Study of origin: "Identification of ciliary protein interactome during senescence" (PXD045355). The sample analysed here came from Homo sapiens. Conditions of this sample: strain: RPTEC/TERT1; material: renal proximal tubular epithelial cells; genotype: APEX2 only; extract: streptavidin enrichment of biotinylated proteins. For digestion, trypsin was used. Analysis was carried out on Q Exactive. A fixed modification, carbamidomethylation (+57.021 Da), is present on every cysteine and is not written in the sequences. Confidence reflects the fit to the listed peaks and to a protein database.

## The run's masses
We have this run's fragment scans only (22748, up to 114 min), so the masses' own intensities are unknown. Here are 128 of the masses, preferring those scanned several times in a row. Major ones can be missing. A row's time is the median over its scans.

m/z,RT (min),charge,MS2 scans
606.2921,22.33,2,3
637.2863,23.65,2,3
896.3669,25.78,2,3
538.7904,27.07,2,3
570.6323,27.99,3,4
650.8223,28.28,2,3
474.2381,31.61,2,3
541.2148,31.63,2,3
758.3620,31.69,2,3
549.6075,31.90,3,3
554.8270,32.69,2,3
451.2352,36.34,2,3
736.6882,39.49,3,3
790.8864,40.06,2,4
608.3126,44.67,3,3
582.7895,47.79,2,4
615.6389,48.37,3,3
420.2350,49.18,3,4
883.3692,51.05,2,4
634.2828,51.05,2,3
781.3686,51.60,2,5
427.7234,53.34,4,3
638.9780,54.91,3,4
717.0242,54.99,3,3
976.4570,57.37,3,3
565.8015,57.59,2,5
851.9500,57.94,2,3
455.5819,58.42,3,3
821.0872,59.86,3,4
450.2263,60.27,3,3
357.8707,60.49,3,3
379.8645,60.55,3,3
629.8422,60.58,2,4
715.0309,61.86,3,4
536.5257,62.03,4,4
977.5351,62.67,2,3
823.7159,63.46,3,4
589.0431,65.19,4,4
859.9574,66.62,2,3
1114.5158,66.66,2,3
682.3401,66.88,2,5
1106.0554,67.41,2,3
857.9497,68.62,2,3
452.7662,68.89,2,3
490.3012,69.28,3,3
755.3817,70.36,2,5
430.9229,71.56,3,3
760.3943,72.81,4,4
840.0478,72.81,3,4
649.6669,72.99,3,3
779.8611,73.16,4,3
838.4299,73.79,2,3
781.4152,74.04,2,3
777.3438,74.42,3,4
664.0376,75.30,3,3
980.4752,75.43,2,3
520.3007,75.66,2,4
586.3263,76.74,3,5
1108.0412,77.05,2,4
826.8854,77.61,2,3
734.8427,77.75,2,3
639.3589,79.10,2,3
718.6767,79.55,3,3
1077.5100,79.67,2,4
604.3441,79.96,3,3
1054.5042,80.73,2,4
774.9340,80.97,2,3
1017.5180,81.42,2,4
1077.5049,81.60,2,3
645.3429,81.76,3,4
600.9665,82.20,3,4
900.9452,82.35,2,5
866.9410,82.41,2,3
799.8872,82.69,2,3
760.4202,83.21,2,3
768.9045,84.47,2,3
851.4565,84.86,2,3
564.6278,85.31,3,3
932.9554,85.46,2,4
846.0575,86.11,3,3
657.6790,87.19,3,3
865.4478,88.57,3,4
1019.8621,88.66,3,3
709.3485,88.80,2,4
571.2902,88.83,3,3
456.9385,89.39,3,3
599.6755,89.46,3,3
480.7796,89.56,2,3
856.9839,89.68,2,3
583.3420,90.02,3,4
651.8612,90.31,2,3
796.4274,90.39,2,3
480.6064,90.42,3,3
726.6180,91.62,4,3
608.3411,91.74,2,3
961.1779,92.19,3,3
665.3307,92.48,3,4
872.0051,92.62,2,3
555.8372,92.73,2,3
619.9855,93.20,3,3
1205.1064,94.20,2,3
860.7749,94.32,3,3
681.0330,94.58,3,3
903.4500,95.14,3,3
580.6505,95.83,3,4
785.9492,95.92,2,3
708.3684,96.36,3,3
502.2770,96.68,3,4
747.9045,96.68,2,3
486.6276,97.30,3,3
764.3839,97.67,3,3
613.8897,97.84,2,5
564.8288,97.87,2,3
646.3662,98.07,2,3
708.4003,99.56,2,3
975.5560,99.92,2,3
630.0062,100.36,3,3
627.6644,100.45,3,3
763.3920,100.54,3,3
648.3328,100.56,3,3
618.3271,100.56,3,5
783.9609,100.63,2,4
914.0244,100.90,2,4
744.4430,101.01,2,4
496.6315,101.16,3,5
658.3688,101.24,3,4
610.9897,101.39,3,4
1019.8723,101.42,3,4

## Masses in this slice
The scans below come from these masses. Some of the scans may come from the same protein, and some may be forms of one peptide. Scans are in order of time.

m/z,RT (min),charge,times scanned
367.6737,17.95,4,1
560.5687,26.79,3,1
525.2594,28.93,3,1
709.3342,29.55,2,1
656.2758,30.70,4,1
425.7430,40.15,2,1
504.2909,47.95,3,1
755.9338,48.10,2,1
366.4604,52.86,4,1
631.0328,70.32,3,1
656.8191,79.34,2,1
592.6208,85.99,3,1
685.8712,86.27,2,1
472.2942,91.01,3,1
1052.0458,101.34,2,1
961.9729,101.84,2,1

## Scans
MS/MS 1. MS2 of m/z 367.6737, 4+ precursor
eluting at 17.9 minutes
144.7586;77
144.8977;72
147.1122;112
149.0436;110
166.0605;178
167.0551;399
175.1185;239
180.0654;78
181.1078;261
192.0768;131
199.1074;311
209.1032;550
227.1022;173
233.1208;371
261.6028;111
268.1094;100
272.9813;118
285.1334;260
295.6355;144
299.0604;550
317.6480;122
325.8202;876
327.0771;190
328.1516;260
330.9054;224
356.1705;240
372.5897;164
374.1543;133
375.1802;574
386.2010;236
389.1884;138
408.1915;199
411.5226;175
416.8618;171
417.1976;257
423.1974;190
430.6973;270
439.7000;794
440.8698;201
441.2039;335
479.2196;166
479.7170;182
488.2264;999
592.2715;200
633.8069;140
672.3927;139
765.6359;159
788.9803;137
Best candidate: FHAHPESSERDR
Confidence in the match: firm, 99%
Source protein: Myomegalin (PDE4DIP, Q5VU43)
Interpreted peaks:
175.1185 y1
375.1802 y6^2
439.7000 y7^2
488.2264 y8^2
325.8202 y8^3
592.2715 y10^2
440.8698 y11^3
330.9054 y11^4
285.1334 b2
356.1705 b3
430.6973 y7-18^2
479.2196 y8-18^2
479.7170 y8-17^2
181.1078 internal-HA-28
199.1074 internal-PE-28
209.1032 internal-HA
227.1022 internal-PE

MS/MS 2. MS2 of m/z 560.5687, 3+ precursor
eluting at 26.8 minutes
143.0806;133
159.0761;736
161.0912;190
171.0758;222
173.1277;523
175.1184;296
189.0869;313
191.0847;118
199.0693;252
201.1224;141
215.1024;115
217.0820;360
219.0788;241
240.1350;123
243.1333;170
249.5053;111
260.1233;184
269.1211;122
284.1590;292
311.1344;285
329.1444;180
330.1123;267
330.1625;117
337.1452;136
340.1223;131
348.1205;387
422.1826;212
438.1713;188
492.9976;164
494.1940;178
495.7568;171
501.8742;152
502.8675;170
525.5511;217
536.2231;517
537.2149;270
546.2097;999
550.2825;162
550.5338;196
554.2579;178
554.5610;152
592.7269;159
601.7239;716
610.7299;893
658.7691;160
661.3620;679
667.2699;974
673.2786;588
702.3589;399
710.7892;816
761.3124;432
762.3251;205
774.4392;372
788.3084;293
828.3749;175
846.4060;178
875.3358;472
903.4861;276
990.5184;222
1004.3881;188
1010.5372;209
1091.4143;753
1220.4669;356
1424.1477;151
Best candidate: SATSLESESDHNSCR
Confidence in the match: firm, 99%
Source protein: Rho guanine nucleotide exchange factor 28 (ARHGEF28, Q8N1W1)
Interpreted peaks:
175.1184 y1
422.1826 y3
536.2231 y4
673.2786 y5
337.1452 y5^2
788.3084 y6
875.3358 y7
438.1713 y7^2
1004.3881 y8
1091.4143 y9
546.2097 y9^2
1220.4669 y10
610.7299 y10^2
667.2699 y11^2
710.7892 y12^2
761.3124 y13^2
159.0761 b2
260.1233 b3
601.7239 y10-18^2
658.7691 y11-17^2
329.1444 b4-18
554.5610 parent-18^3
161.0912 internal-TS-28
171.0758 internal-TS-18
173.1277 internal-SL-28
189.0869 internal-TS
199.0693 internal-ES-18
201.1224 internal-SL
217.0820 internal-ES
243.1333 internal-LE
330.1625 internal-SLE
340.1223 internal-SDH

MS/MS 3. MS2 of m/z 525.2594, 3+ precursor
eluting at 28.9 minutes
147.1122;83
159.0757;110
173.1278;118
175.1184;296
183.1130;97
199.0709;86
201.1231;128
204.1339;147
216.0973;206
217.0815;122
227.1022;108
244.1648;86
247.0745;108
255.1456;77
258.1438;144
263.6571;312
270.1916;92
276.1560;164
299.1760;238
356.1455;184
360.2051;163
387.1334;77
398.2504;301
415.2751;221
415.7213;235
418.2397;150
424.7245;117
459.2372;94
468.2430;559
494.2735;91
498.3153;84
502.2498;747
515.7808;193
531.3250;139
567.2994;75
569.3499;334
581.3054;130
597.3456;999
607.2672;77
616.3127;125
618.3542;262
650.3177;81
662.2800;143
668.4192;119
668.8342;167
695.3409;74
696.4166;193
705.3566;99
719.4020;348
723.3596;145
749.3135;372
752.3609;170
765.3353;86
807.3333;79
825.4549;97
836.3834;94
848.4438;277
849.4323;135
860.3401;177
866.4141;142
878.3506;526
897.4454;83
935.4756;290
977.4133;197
Best candidate: RIQQAVESCPEEK
Confidence in the match: firm, 99%
Source protein: Rho guanine nucleotide exchange factor 28 (ARHGEF28, Q8N1W1)
Interpreted peaks:
147.1122 y1
276.1560 y2
502.2498 y4
662.2800 y5
749.3135 y6
878.3506 y7
977.4133 y8
270.1916 b2
398.2504 b3
263.6571 b4^2
597.3456 b5
299.1760 b5^2
696.4166 b6
825.4549 b7
258.1438 y2-18
860.3401 y7-18
255.1456 b4-17^2
569.3499 a5
668.4192 a6
356.1455 internal-PEE
387.1334 internal-CPE

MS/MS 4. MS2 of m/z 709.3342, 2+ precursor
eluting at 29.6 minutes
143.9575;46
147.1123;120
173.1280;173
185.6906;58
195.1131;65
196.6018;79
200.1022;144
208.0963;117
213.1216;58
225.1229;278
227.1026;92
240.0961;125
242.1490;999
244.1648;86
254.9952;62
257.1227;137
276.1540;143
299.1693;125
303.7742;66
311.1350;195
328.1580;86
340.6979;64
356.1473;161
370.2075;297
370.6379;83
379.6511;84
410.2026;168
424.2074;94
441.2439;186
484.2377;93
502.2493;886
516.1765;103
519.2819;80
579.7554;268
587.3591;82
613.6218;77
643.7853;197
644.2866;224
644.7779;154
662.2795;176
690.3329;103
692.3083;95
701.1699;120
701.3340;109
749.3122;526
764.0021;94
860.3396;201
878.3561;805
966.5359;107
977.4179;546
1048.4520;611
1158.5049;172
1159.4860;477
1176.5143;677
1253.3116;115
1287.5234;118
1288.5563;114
Compared with scan 3, the neutral mass is about 156.10 Da lighter. Shared peaks include scan 3's y1, y2, y4, y5, y6, y7 and y8. Shifted by that mass: scan 3's b3 to 242.1490 (b2 here), b5 to 441.2439 (b4 here).
Best candidate: IQQAVESCPEEK
Confidence in the match: firm, 99%
Source protein: Rho guanine nucleotide exchange factor 28 (ARHGEF28, Q8N1W1)
Interpreted peaks:
147.1123 y1
276.1540 y2
502.2493 y4
662.2795 y5
749.3122 y6
878.3561 y7
977.4179 y8
1048.4520 y9
1176.5143 y10
242.1490 b2
370.2075 b3
441.2439 b4
484.2377 y4-18
860.3396 y7-18
1158.5049 y10-18
1159.4860 y10-17
579.7554 y10-18^2
643.7853 y11-18^2
225.1229 b2-17
200.1022 internal-QA
227.1026 internal-PE
257.1227 internal-QQ
299.1693 internal-QAV
328.1580 internal-QQA
516.1765 internal-CPEE
644.2866 y11-18^2+i

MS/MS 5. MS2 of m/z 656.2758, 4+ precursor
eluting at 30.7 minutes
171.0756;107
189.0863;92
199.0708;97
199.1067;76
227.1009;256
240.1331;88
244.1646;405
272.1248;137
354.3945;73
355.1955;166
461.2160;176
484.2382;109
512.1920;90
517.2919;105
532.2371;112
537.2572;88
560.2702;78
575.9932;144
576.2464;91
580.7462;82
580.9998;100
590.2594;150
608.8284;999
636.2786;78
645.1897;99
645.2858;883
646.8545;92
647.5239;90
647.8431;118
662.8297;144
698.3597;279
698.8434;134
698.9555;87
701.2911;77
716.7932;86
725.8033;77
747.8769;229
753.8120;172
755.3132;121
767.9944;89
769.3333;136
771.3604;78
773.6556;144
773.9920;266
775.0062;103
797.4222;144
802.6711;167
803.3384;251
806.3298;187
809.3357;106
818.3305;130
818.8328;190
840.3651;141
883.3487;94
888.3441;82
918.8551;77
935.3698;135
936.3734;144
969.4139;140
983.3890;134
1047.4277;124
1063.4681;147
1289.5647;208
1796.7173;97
Best candidate: ESSPEKEAEEGCPEKESEEGCPK
Confidence in the match: firm, 99%
Source protein: 17S U2 SnRNP complex component HTATSF1 (HTATSF1, O43719)
Interpreted peaks:
244.1646 y2
461.2160 y4
590.2594 y5
806.3298 y7
935.3698 y8
1063.4681 y9
532.2371 y9^2
1289.5647 y11
645.2858 y11^2
753.8120 y13^2
818.3305 y14^2
773.6556 y20^3
802.6711 y21^3
701.2911 y6-18
636.2786 y11-18^2
716.7932 y12-17^2
199.0708 b2-18
512.1920 b5-18
769.3333 b7-18
840.3651 b8-18
969.4139 b9-18
189.0863 a2
199.1067 internal-PE-28
227.1009 internal-PE
272.1248 internal-SSP
355.1955 internal-PEK
484.2382 internal-PEKE
773.9920 y20^3+i
818.8328 y14^2+i
936.3734 y8+i

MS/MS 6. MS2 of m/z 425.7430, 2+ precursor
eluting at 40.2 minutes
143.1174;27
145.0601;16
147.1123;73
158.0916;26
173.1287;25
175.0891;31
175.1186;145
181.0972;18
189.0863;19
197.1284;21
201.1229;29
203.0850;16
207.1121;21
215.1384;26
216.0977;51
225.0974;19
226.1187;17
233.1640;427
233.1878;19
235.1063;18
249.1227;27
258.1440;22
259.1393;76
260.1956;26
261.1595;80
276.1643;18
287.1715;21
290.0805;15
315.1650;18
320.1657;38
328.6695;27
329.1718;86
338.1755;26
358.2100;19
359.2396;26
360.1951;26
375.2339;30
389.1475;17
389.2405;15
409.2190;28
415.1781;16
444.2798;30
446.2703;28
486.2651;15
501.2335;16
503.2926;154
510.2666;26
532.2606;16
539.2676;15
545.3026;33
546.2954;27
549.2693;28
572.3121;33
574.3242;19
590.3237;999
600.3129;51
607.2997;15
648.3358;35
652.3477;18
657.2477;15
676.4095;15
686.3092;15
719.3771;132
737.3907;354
Best candidate: IFSGAVTR
Confidence in the match: firm, 99%
Source protein: Serine/threonine-protein phosphatase 2A regulatory subunit B'' subunit alpha (PPP2R3A, Q06190) (or a close relative)
Interpreted peaks:
175.1186 y1
276.1643 y2
375.2339 y3
446.2703 y4
503.2926 y5
590.3237 y6
737.3907 y7
261.1595 b2
158.0916 y1-17
259.1393 y2-17
358.2100 y3-17
486.2651 y5-17
572.3121 y6-18
719.3771 y7-18
360.1951 y7-18^2
233.1640 a2
145.0601 internal-SG
173.1287 internal-VT-28
201.1229 internal-VT
207.1121 internal-FS-28
216.0977 internal-SGA
235.1063 internal-FS
315.1650 internal-SGAV

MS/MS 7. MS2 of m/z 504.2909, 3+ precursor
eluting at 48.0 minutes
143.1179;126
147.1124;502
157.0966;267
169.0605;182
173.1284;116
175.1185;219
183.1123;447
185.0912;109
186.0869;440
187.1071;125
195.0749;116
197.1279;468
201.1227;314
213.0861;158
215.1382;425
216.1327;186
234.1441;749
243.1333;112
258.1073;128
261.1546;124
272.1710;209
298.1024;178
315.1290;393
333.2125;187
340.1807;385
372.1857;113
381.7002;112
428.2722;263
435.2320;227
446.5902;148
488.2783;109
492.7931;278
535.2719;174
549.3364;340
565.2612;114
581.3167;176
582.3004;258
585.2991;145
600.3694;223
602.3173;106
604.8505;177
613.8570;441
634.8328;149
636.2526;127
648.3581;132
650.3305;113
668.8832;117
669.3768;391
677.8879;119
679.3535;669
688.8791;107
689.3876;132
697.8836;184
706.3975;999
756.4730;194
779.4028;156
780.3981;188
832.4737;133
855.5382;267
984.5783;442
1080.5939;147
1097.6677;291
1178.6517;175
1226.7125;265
Best candidate: VGQEIEVRPGIVSK
Confidence in the match: firm, 99%
Source protein: Eukaryotic translation initiation factor 2 subunit 3 (EIF2S3, P41091)
Interpreted peaks:
147.1124 y1
234.1441 y2
333.2125 y3
600.3694 y6
756.4730 y7
855.5382 y8
428.2722 y8^2
984.5783 y9
492.7931 y9^2
1097.6677 y10
549.3364 y10^2
1226.7125 y11
613.8570 y11^2
677.8879 y12^2
706.3975 y13^2
157.0966 b2
1178.6517 b11
216.1327 y2-18
215.1382 y4-17^2
604.8505 y11-18^2
668.8832 y12-18^2
669.3768 y12-17^2
697.8836 y13-17^2
581.3167 b11-17^2
186.0869 internal-GQ
187.1071 internal-VS
243.1333 internal-EI
258.1073 internal-QE
315.1290 internal-GQE

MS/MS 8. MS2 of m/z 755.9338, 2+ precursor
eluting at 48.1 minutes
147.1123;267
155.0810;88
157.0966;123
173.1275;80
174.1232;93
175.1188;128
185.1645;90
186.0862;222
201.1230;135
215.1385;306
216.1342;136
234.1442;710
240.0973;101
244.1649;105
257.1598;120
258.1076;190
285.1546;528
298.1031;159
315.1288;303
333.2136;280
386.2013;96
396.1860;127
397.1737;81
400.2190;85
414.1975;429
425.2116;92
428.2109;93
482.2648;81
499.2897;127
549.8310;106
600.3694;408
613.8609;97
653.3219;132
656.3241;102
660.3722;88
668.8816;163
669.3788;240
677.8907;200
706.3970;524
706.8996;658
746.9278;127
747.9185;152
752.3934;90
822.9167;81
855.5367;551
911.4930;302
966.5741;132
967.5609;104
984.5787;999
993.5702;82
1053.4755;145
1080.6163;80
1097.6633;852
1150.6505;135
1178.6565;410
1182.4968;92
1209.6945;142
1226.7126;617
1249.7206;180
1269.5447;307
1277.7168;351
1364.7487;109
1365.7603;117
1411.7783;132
Same neutral mass as scan 7, in a different charge state and at about the same time. Shared peaks include scan 7's y6, y8, y9, y10, y11, y11^2, y12^2 and y13^2.
Best candidate: VGQEIEVRPGIVSK
Confidence in the match: firm, 99%
Source protein: Eukaryotic translation initiation factor 2 subunit 3 (EIF2S3, P41091)
Interpreted peaks:
147.1123 y1
234.1442 y2
333.2136 y3
600.3694 y6
855.5367 y8
984.5787 y9
1097.6633 y10
1226.7126 y11
613.8609 y11^2
677.8907 y12^2
1411.7783 y13
706.3970 y13^2
157.0966 b2
285.1546 b3
414.1975 b4
656.3241 b6
911.4930 b8
1178.6565 b11
1277.7168 b12
1364.7487 b13
216.1342 y2-18
966.5741 y9-18
967.5609 y9-17
668.8816 y12-18^2
669.3788 y12-17^2
396.1860 b4-18
397.1737 b4-17
257.1598 a3
386.2013 a4
1150.6505 a11
1249.7206 a12
746.9278 parent-18^2
155.0810 internal-PG
186.0862 internal-GQ
240.0973 internal-QE-18
258.1076 internal-QE
315.1288 internal-GQE
428.2109 internal-GQEI
706.8996 y13^2+i
1365.7603 b13+i

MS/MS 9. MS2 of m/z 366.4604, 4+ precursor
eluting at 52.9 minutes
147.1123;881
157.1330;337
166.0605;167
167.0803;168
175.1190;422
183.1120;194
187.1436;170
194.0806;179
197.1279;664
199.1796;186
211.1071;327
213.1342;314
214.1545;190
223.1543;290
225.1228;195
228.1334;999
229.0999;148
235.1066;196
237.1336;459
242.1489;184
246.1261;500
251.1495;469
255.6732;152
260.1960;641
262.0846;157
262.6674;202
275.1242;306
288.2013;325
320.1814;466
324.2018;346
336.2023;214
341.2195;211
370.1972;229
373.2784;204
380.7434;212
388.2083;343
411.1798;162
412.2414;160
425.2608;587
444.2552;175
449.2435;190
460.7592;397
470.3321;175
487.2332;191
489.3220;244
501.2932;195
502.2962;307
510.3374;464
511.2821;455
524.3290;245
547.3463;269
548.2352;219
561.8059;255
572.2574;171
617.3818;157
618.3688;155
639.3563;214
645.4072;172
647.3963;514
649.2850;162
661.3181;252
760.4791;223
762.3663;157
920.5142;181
Best candidate: VQLTTCIHHIIK
Confidence in the match: firm, 99%
Source protein: Importin-7 (IPO7, O95373)
Interpreted peaks:
147.1123 y1
260.1960 y2
373.2784 y3
187.1436 y3^2
510.3374 y4
255.6732 y4^2
647.3963 y5
324.2018 y5^2
760.4791 y6
380.7434 y6^2
920.5142 y7
460.7592 y7^2
511.2821 y8^2
561.8059 y9^2
228.1334 b2
341.2195 b3
211.1071 b2-17
388.2083 internal-IHH
411.1798 internal-CIH
501.2932 internal-IHHI
548.2352 internal-CIHH

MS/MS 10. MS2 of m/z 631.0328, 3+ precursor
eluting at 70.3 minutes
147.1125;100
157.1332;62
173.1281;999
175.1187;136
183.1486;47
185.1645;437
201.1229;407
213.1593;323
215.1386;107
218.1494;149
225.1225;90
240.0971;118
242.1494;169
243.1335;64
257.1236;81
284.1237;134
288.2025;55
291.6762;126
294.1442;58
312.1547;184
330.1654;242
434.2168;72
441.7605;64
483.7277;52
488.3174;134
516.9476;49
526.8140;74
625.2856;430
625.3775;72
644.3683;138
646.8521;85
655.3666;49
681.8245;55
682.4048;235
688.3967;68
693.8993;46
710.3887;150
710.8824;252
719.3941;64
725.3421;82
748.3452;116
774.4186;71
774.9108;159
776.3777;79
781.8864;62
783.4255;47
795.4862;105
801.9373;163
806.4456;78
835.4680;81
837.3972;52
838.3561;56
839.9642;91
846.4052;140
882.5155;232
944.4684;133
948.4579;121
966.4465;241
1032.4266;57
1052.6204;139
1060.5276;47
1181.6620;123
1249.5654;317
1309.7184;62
Best candidate: LVLQQQEGLSLGHSILR
Confidence in the match: firm, 99%
Source protein: Rho guanine nucleotide exchange factor 28 (ARHGEF28, Q8N1W1)
Interpreted peaks:
175.1187 y1
288.2025 y2
488.3174 y4
625.3775 y5
682.4048 y6
795.4862 y7
882.5155 y8
441.7605 y8^2
1052.6204 y10
526.8140 y10^2
1181.6620 y11
1309.7184 y12
655.3666 y12^2
719.3941 y13^2
783.4255 y14^2
839.9642 y15^2
213.1593 b2
646.8521 y12-17^2
710.3887 y13-18^2
710.8824 y13-17^2
774.4186 y14-18^2
774.9108 y14-17^2
185.1645 a2

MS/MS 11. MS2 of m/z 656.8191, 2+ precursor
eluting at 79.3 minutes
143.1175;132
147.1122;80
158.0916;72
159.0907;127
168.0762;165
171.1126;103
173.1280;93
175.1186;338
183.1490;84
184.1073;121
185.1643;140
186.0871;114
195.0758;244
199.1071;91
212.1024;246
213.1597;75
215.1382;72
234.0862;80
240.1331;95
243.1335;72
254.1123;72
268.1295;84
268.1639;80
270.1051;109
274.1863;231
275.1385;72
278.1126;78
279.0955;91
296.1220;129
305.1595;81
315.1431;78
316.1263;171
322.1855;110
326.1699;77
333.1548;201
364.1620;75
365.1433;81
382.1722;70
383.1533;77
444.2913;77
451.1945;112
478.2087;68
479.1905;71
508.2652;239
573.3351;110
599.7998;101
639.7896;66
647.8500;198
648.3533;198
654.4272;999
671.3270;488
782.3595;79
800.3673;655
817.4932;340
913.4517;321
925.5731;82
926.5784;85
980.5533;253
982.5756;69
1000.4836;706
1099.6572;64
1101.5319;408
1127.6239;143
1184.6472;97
Best candidate: NPTSIEYWFR
Confidence in the match: firm, 99%
Source protein: Serine/threonine-protein phosphatase 2A regulatory subunit B'' subunit alpha (PPP2R3A, Q06190)
Interpreted peaks:
175.1186 y1
322.1855 y2
508.2652 y3
671.3270 y4
800.3673 y5
913.4517 y6
1000.4836 y7
1101.5319 y8
599.7998 y9^2
212.1024 b2
158.0916 y1-17
305.1595 y2-17
782.3595 y5-18
195.0758 b2-17
296.1220 b3-17
382.1722 b4-18
383.1533 b4-17
184.1073 a2
171.1126 internal-PT-28
199.1071 internal-PT
215.1382 internal-IE-28
243.1335 internal-IE
479.1905 internal-EYW
159.0907 Imm-W

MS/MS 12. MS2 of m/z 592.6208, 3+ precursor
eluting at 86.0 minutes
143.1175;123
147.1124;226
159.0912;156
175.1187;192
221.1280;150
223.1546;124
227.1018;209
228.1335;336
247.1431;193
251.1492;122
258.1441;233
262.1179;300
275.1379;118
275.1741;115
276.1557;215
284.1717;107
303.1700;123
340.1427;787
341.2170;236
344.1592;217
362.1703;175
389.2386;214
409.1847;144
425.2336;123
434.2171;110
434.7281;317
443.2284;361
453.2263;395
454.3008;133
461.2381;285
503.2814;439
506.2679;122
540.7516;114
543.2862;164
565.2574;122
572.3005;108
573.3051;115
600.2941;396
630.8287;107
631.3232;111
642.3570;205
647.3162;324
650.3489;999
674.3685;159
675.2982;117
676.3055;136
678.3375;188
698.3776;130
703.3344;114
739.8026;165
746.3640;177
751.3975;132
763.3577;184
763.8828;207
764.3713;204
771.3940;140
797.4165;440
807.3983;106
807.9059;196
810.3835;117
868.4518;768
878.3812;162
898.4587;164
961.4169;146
Best candidate: MAHIFYDTFFNLEK
Confidence in the match: firm, 99%
Source protein: Serine/threonine-protein phosphatase 2A regulatory subunit B'' subunit alpha (PPP2R3A, Q06190)
Interpreted peaks:
147.1124 y1
276.1557 y2
389.2386 y3
503.2814 y4
650.3489 y5
797.4165 y6
898.4587 y7
340.1427 b3
453.2263 b4
600.2941 b5
763.3577 b6
878.3812 b7
258.1441 y2-18
961.4169 b8-18
425.2336 a4
572.3005 a5
409.1847 internal-FFN

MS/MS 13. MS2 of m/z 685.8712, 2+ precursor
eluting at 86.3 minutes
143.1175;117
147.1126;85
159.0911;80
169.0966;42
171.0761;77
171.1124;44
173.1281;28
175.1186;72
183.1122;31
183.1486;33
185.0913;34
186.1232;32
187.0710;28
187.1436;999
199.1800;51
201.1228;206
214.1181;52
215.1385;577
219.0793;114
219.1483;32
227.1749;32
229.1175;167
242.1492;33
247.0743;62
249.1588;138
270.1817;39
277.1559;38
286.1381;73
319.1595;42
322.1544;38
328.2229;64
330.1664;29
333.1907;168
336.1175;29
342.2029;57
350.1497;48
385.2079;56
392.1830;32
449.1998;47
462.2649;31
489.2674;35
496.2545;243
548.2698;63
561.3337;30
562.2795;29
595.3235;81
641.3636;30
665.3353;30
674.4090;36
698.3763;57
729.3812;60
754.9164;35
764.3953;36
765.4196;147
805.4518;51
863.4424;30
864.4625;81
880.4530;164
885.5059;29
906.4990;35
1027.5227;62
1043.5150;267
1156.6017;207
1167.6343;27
Best candidate: TLLYDGLVYWK
Confidence in the match: firm, 99%
Source protein: Rho guanine nucleotide exchange factor 28 (ARHGEF28, Q8N1W1)
Interpreted peaks:
147.1126 y1
333.1907 y2
496.2545 y3
595.3235 y4
765.4196 y6
880.4530 y7
1043.5150 y8
1156.6017 y9
215.1385 b2
328.2229 b3
187.1436 a2
143.1175 internal-GL-28
171.1124 internal-GL
199.1800 internal-LL-28
227.1749 internal-LL
249.1588 internal-LY-28
270.1817 internal-GLV
277.1559 internal-LY
286.1381 internal-DGL
322.1544 internal-YW-28
336.1175 internal-YDG
350.1497 internal-YW
385.2079 internal-DGLV
392.1830 internal-LYD
449.1998 internal-LYDG
159.0911 Imm-W

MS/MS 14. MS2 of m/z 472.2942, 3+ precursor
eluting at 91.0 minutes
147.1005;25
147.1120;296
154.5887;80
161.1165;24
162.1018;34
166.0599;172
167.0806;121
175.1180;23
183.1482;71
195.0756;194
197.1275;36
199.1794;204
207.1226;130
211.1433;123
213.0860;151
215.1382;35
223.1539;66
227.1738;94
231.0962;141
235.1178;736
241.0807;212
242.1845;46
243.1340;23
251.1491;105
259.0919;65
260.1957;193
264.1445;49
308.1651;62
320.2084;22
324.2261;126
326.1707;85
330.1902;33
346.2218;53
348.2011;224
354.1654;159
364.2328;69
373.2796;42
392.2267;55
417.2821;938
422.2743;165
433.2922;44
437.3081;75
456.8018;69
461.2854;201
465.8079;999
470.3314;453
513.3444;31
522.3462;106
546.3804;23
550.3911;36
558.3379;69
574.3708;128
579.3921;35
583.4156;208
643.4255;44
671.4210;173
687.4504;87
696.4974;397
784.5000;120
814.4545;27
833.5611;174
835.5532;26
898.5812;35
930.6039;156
Best candidate: EELLPHLLPLLK
Confidence in the match: firm, 99%
Source protein: Transportin-2 (TNPO2, O14787)
Interpreted peaks:
147.1120 y1
260.1957 y2
373.2796 y3
470.3314 y4
583.4156 y5
696.4974 y6
833.5611 y7
417.2821 y7^2
930.6039 y8
465.8079 y8^2
522.3462 y9^2
259.0919 b2
242.1845 y2-18
241.0807 b2-18
354.1654 b3-18
231.0962 a2
183.1482 internal-LP-28
199.1794 internal-LL-28
207.1226 internal-PH-28
211.1433 internal-LP
215.1382 internal-EL-28
223.1539 internal-HL-28
227.1738 internal-LL
235.1178 internal-PH
243.1340 internal-EL
251.1491 internal-HL
324.2261 internal-LLP
348.2011 internal-LPH
364.2328 internal-HLL
437.3081 internal-LLPL
461.2854 internal-LLPH
558.3379 internal-PHLLP
671.4210 internal-PHLLPL

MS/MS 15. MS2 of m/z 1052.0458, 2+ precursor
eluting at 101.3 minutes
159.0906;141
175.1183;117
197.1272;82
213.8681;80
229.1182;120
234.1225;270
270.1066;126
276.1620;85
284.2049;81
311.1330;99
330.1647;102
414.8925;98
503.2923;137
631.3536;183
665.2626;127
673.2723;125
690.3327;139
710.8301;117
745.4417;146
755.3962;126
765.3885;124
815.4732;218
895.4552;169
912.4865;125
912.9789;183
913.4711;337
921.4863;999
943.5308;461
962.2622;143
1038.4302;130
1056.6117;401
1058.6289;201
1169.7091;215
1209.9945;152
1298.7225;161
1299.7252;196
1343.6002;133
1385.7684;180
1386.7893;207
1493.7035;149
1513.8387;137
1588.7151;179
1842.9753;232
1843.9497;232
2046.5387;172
Best candidate: NFPGSSQSEIIQAIQNLTR
Confidence in the match: firm, 99%
Source protein: Rho guanine nucleotide exchange factor 28 (ARHGEF28, Q8N1W1)
Interpreted peaks:
175.1183 y1
276.1620 y2
503.2923 y4
631.3536 y5
815.4732 y7
943.5308 y8
1056.6117 y9
1169.7091 y10
1298.7225 y11
1385.7684 y12
1513.8387 y13
921.4863 y17^2
912.4865 y17-18^2
912.9789 y17-17^2
234.1225 a2
330.1647 internal-SEI
1299.7252 y11+i

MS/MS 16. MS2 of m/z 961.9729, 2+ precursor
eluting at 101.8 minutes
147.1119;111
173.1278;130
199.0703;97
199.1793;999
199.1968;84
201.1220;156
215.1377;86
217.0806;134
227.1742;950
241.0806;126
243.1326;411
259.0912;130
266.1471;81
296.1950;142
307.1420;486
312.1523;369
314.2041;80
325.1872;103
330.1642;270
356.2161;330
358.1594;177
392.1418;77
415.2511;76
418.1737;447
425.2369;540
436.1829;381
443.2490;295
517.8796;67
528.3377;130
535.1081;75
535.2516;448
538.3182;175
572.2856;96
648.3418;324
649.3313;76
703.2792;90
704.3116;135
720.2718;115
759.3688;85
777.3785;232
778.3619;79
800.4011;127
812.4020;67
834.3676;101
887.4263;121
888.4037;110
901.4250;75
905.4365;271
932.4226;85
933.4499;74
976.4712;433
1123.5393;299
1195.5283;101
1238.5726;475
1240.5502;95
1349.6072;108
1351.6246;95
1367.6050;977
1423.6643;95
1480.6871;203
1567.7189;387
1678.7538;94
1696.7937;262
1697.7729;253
Best candidate: ILESIEDFAQELVECK
Confidence in the match: firm, 99%
Source protein: Serine/threonine-protein phosphatase 2A regulatory subunit B'' subunit alpha (PPP2R3A, Q06190)
Interpreted peaks:
147.1119 y1
307.1420 y2
436.1829 y3
535.2516 y4
648.3418 y5
777.3785 y6
905.4365 y7
976.4712 y8
1123.5393 y9
1238.5726 y10
1367.6050 y11
1480.6871 y12
1567.7189 y13
227.1742 b2
356.2161 b3
443.2490 b4
800.4011 b7
418.1737 y3-18
759.3688 y6-18
887.4263 y7-18
888.4037 y7-17
1349.6072 y11-18
1678.7538 y14-18
425.2369 b4-18
538.3182 b5-18
199.1793 a2
415.2511 a4
173.1278 internal-SI-28
199.0703 internal-ES-18
201.1220 internal-SI
215.1377 internal-LE-28
217.0806 internal-ES
243.1326 internal-LE
312.1523 internal-LES-18
330.1642 internal-LES
358.1594 internal-IED
392.1418 internal-EDF

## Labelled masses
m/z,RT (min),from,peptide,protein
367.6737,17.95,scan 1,FHAHPESSERDR,PDE4DIP
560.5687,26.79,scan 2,SATSLESESDHNSCR,ARHGEF28
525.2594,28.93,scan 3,RIQQAVESCPEEK,ARHGEF28
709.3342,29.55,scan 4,IQQAVESCPEEK,ARHGEF28
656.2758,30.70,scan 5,ESSPEKEAEEGCPEKESEEGCPK,HTATSF1
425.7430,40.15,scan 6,IFSGAVTR,PPP2R3A (or a close relative)
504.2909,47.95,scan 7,VGQEIEVRPGIVSK,EIF2S3
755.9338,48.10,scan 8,VGQEIEVRPGIVSK,EIF2S3
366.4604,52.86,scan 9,VQLTTCIHHIIK,IPO7
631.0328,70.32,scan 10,LVLQQQEGLSLGHSILR,ARHGEF28
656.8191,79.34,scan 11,NPTSIEYWFR,PPP2R3A
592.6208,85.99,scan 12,MAHIFYDTFFNLEK,PPP2R3A
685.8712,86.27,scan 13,TLLYDGLVYWK,ARHGEF28
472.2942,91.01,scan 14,EELLPHLLPLLK,TNPO2
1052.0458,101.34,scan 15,NFPGSSQSEIIQAIQNLTR,ARHGEF28
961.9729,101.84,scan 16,ILESIEDFAQELVECK,PPP2R3A

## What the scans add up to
- Scans 2, 3, 4, 10, 13 and 15: 6 peptides of Rho guanine nucleotide exchange factor 28 (ARHGEF28, Q8N1W1). These scans cover residues 770-784, 1086-1096, 1182-1194, 1363-1381 and 1402-1418 of its 1705 residues.
- Scans 6, 11, 12 and 16: 4 peptides of Serine/threonine-protein phosphatase 2A regulatory subunit B'' subunit alpha (PPP2R3A, Q06190). These scans cover residues 594-609, 939-946, 973-982 and 1047-1060 of its 1150 residues. 1 of the peptides could also come from a close relative.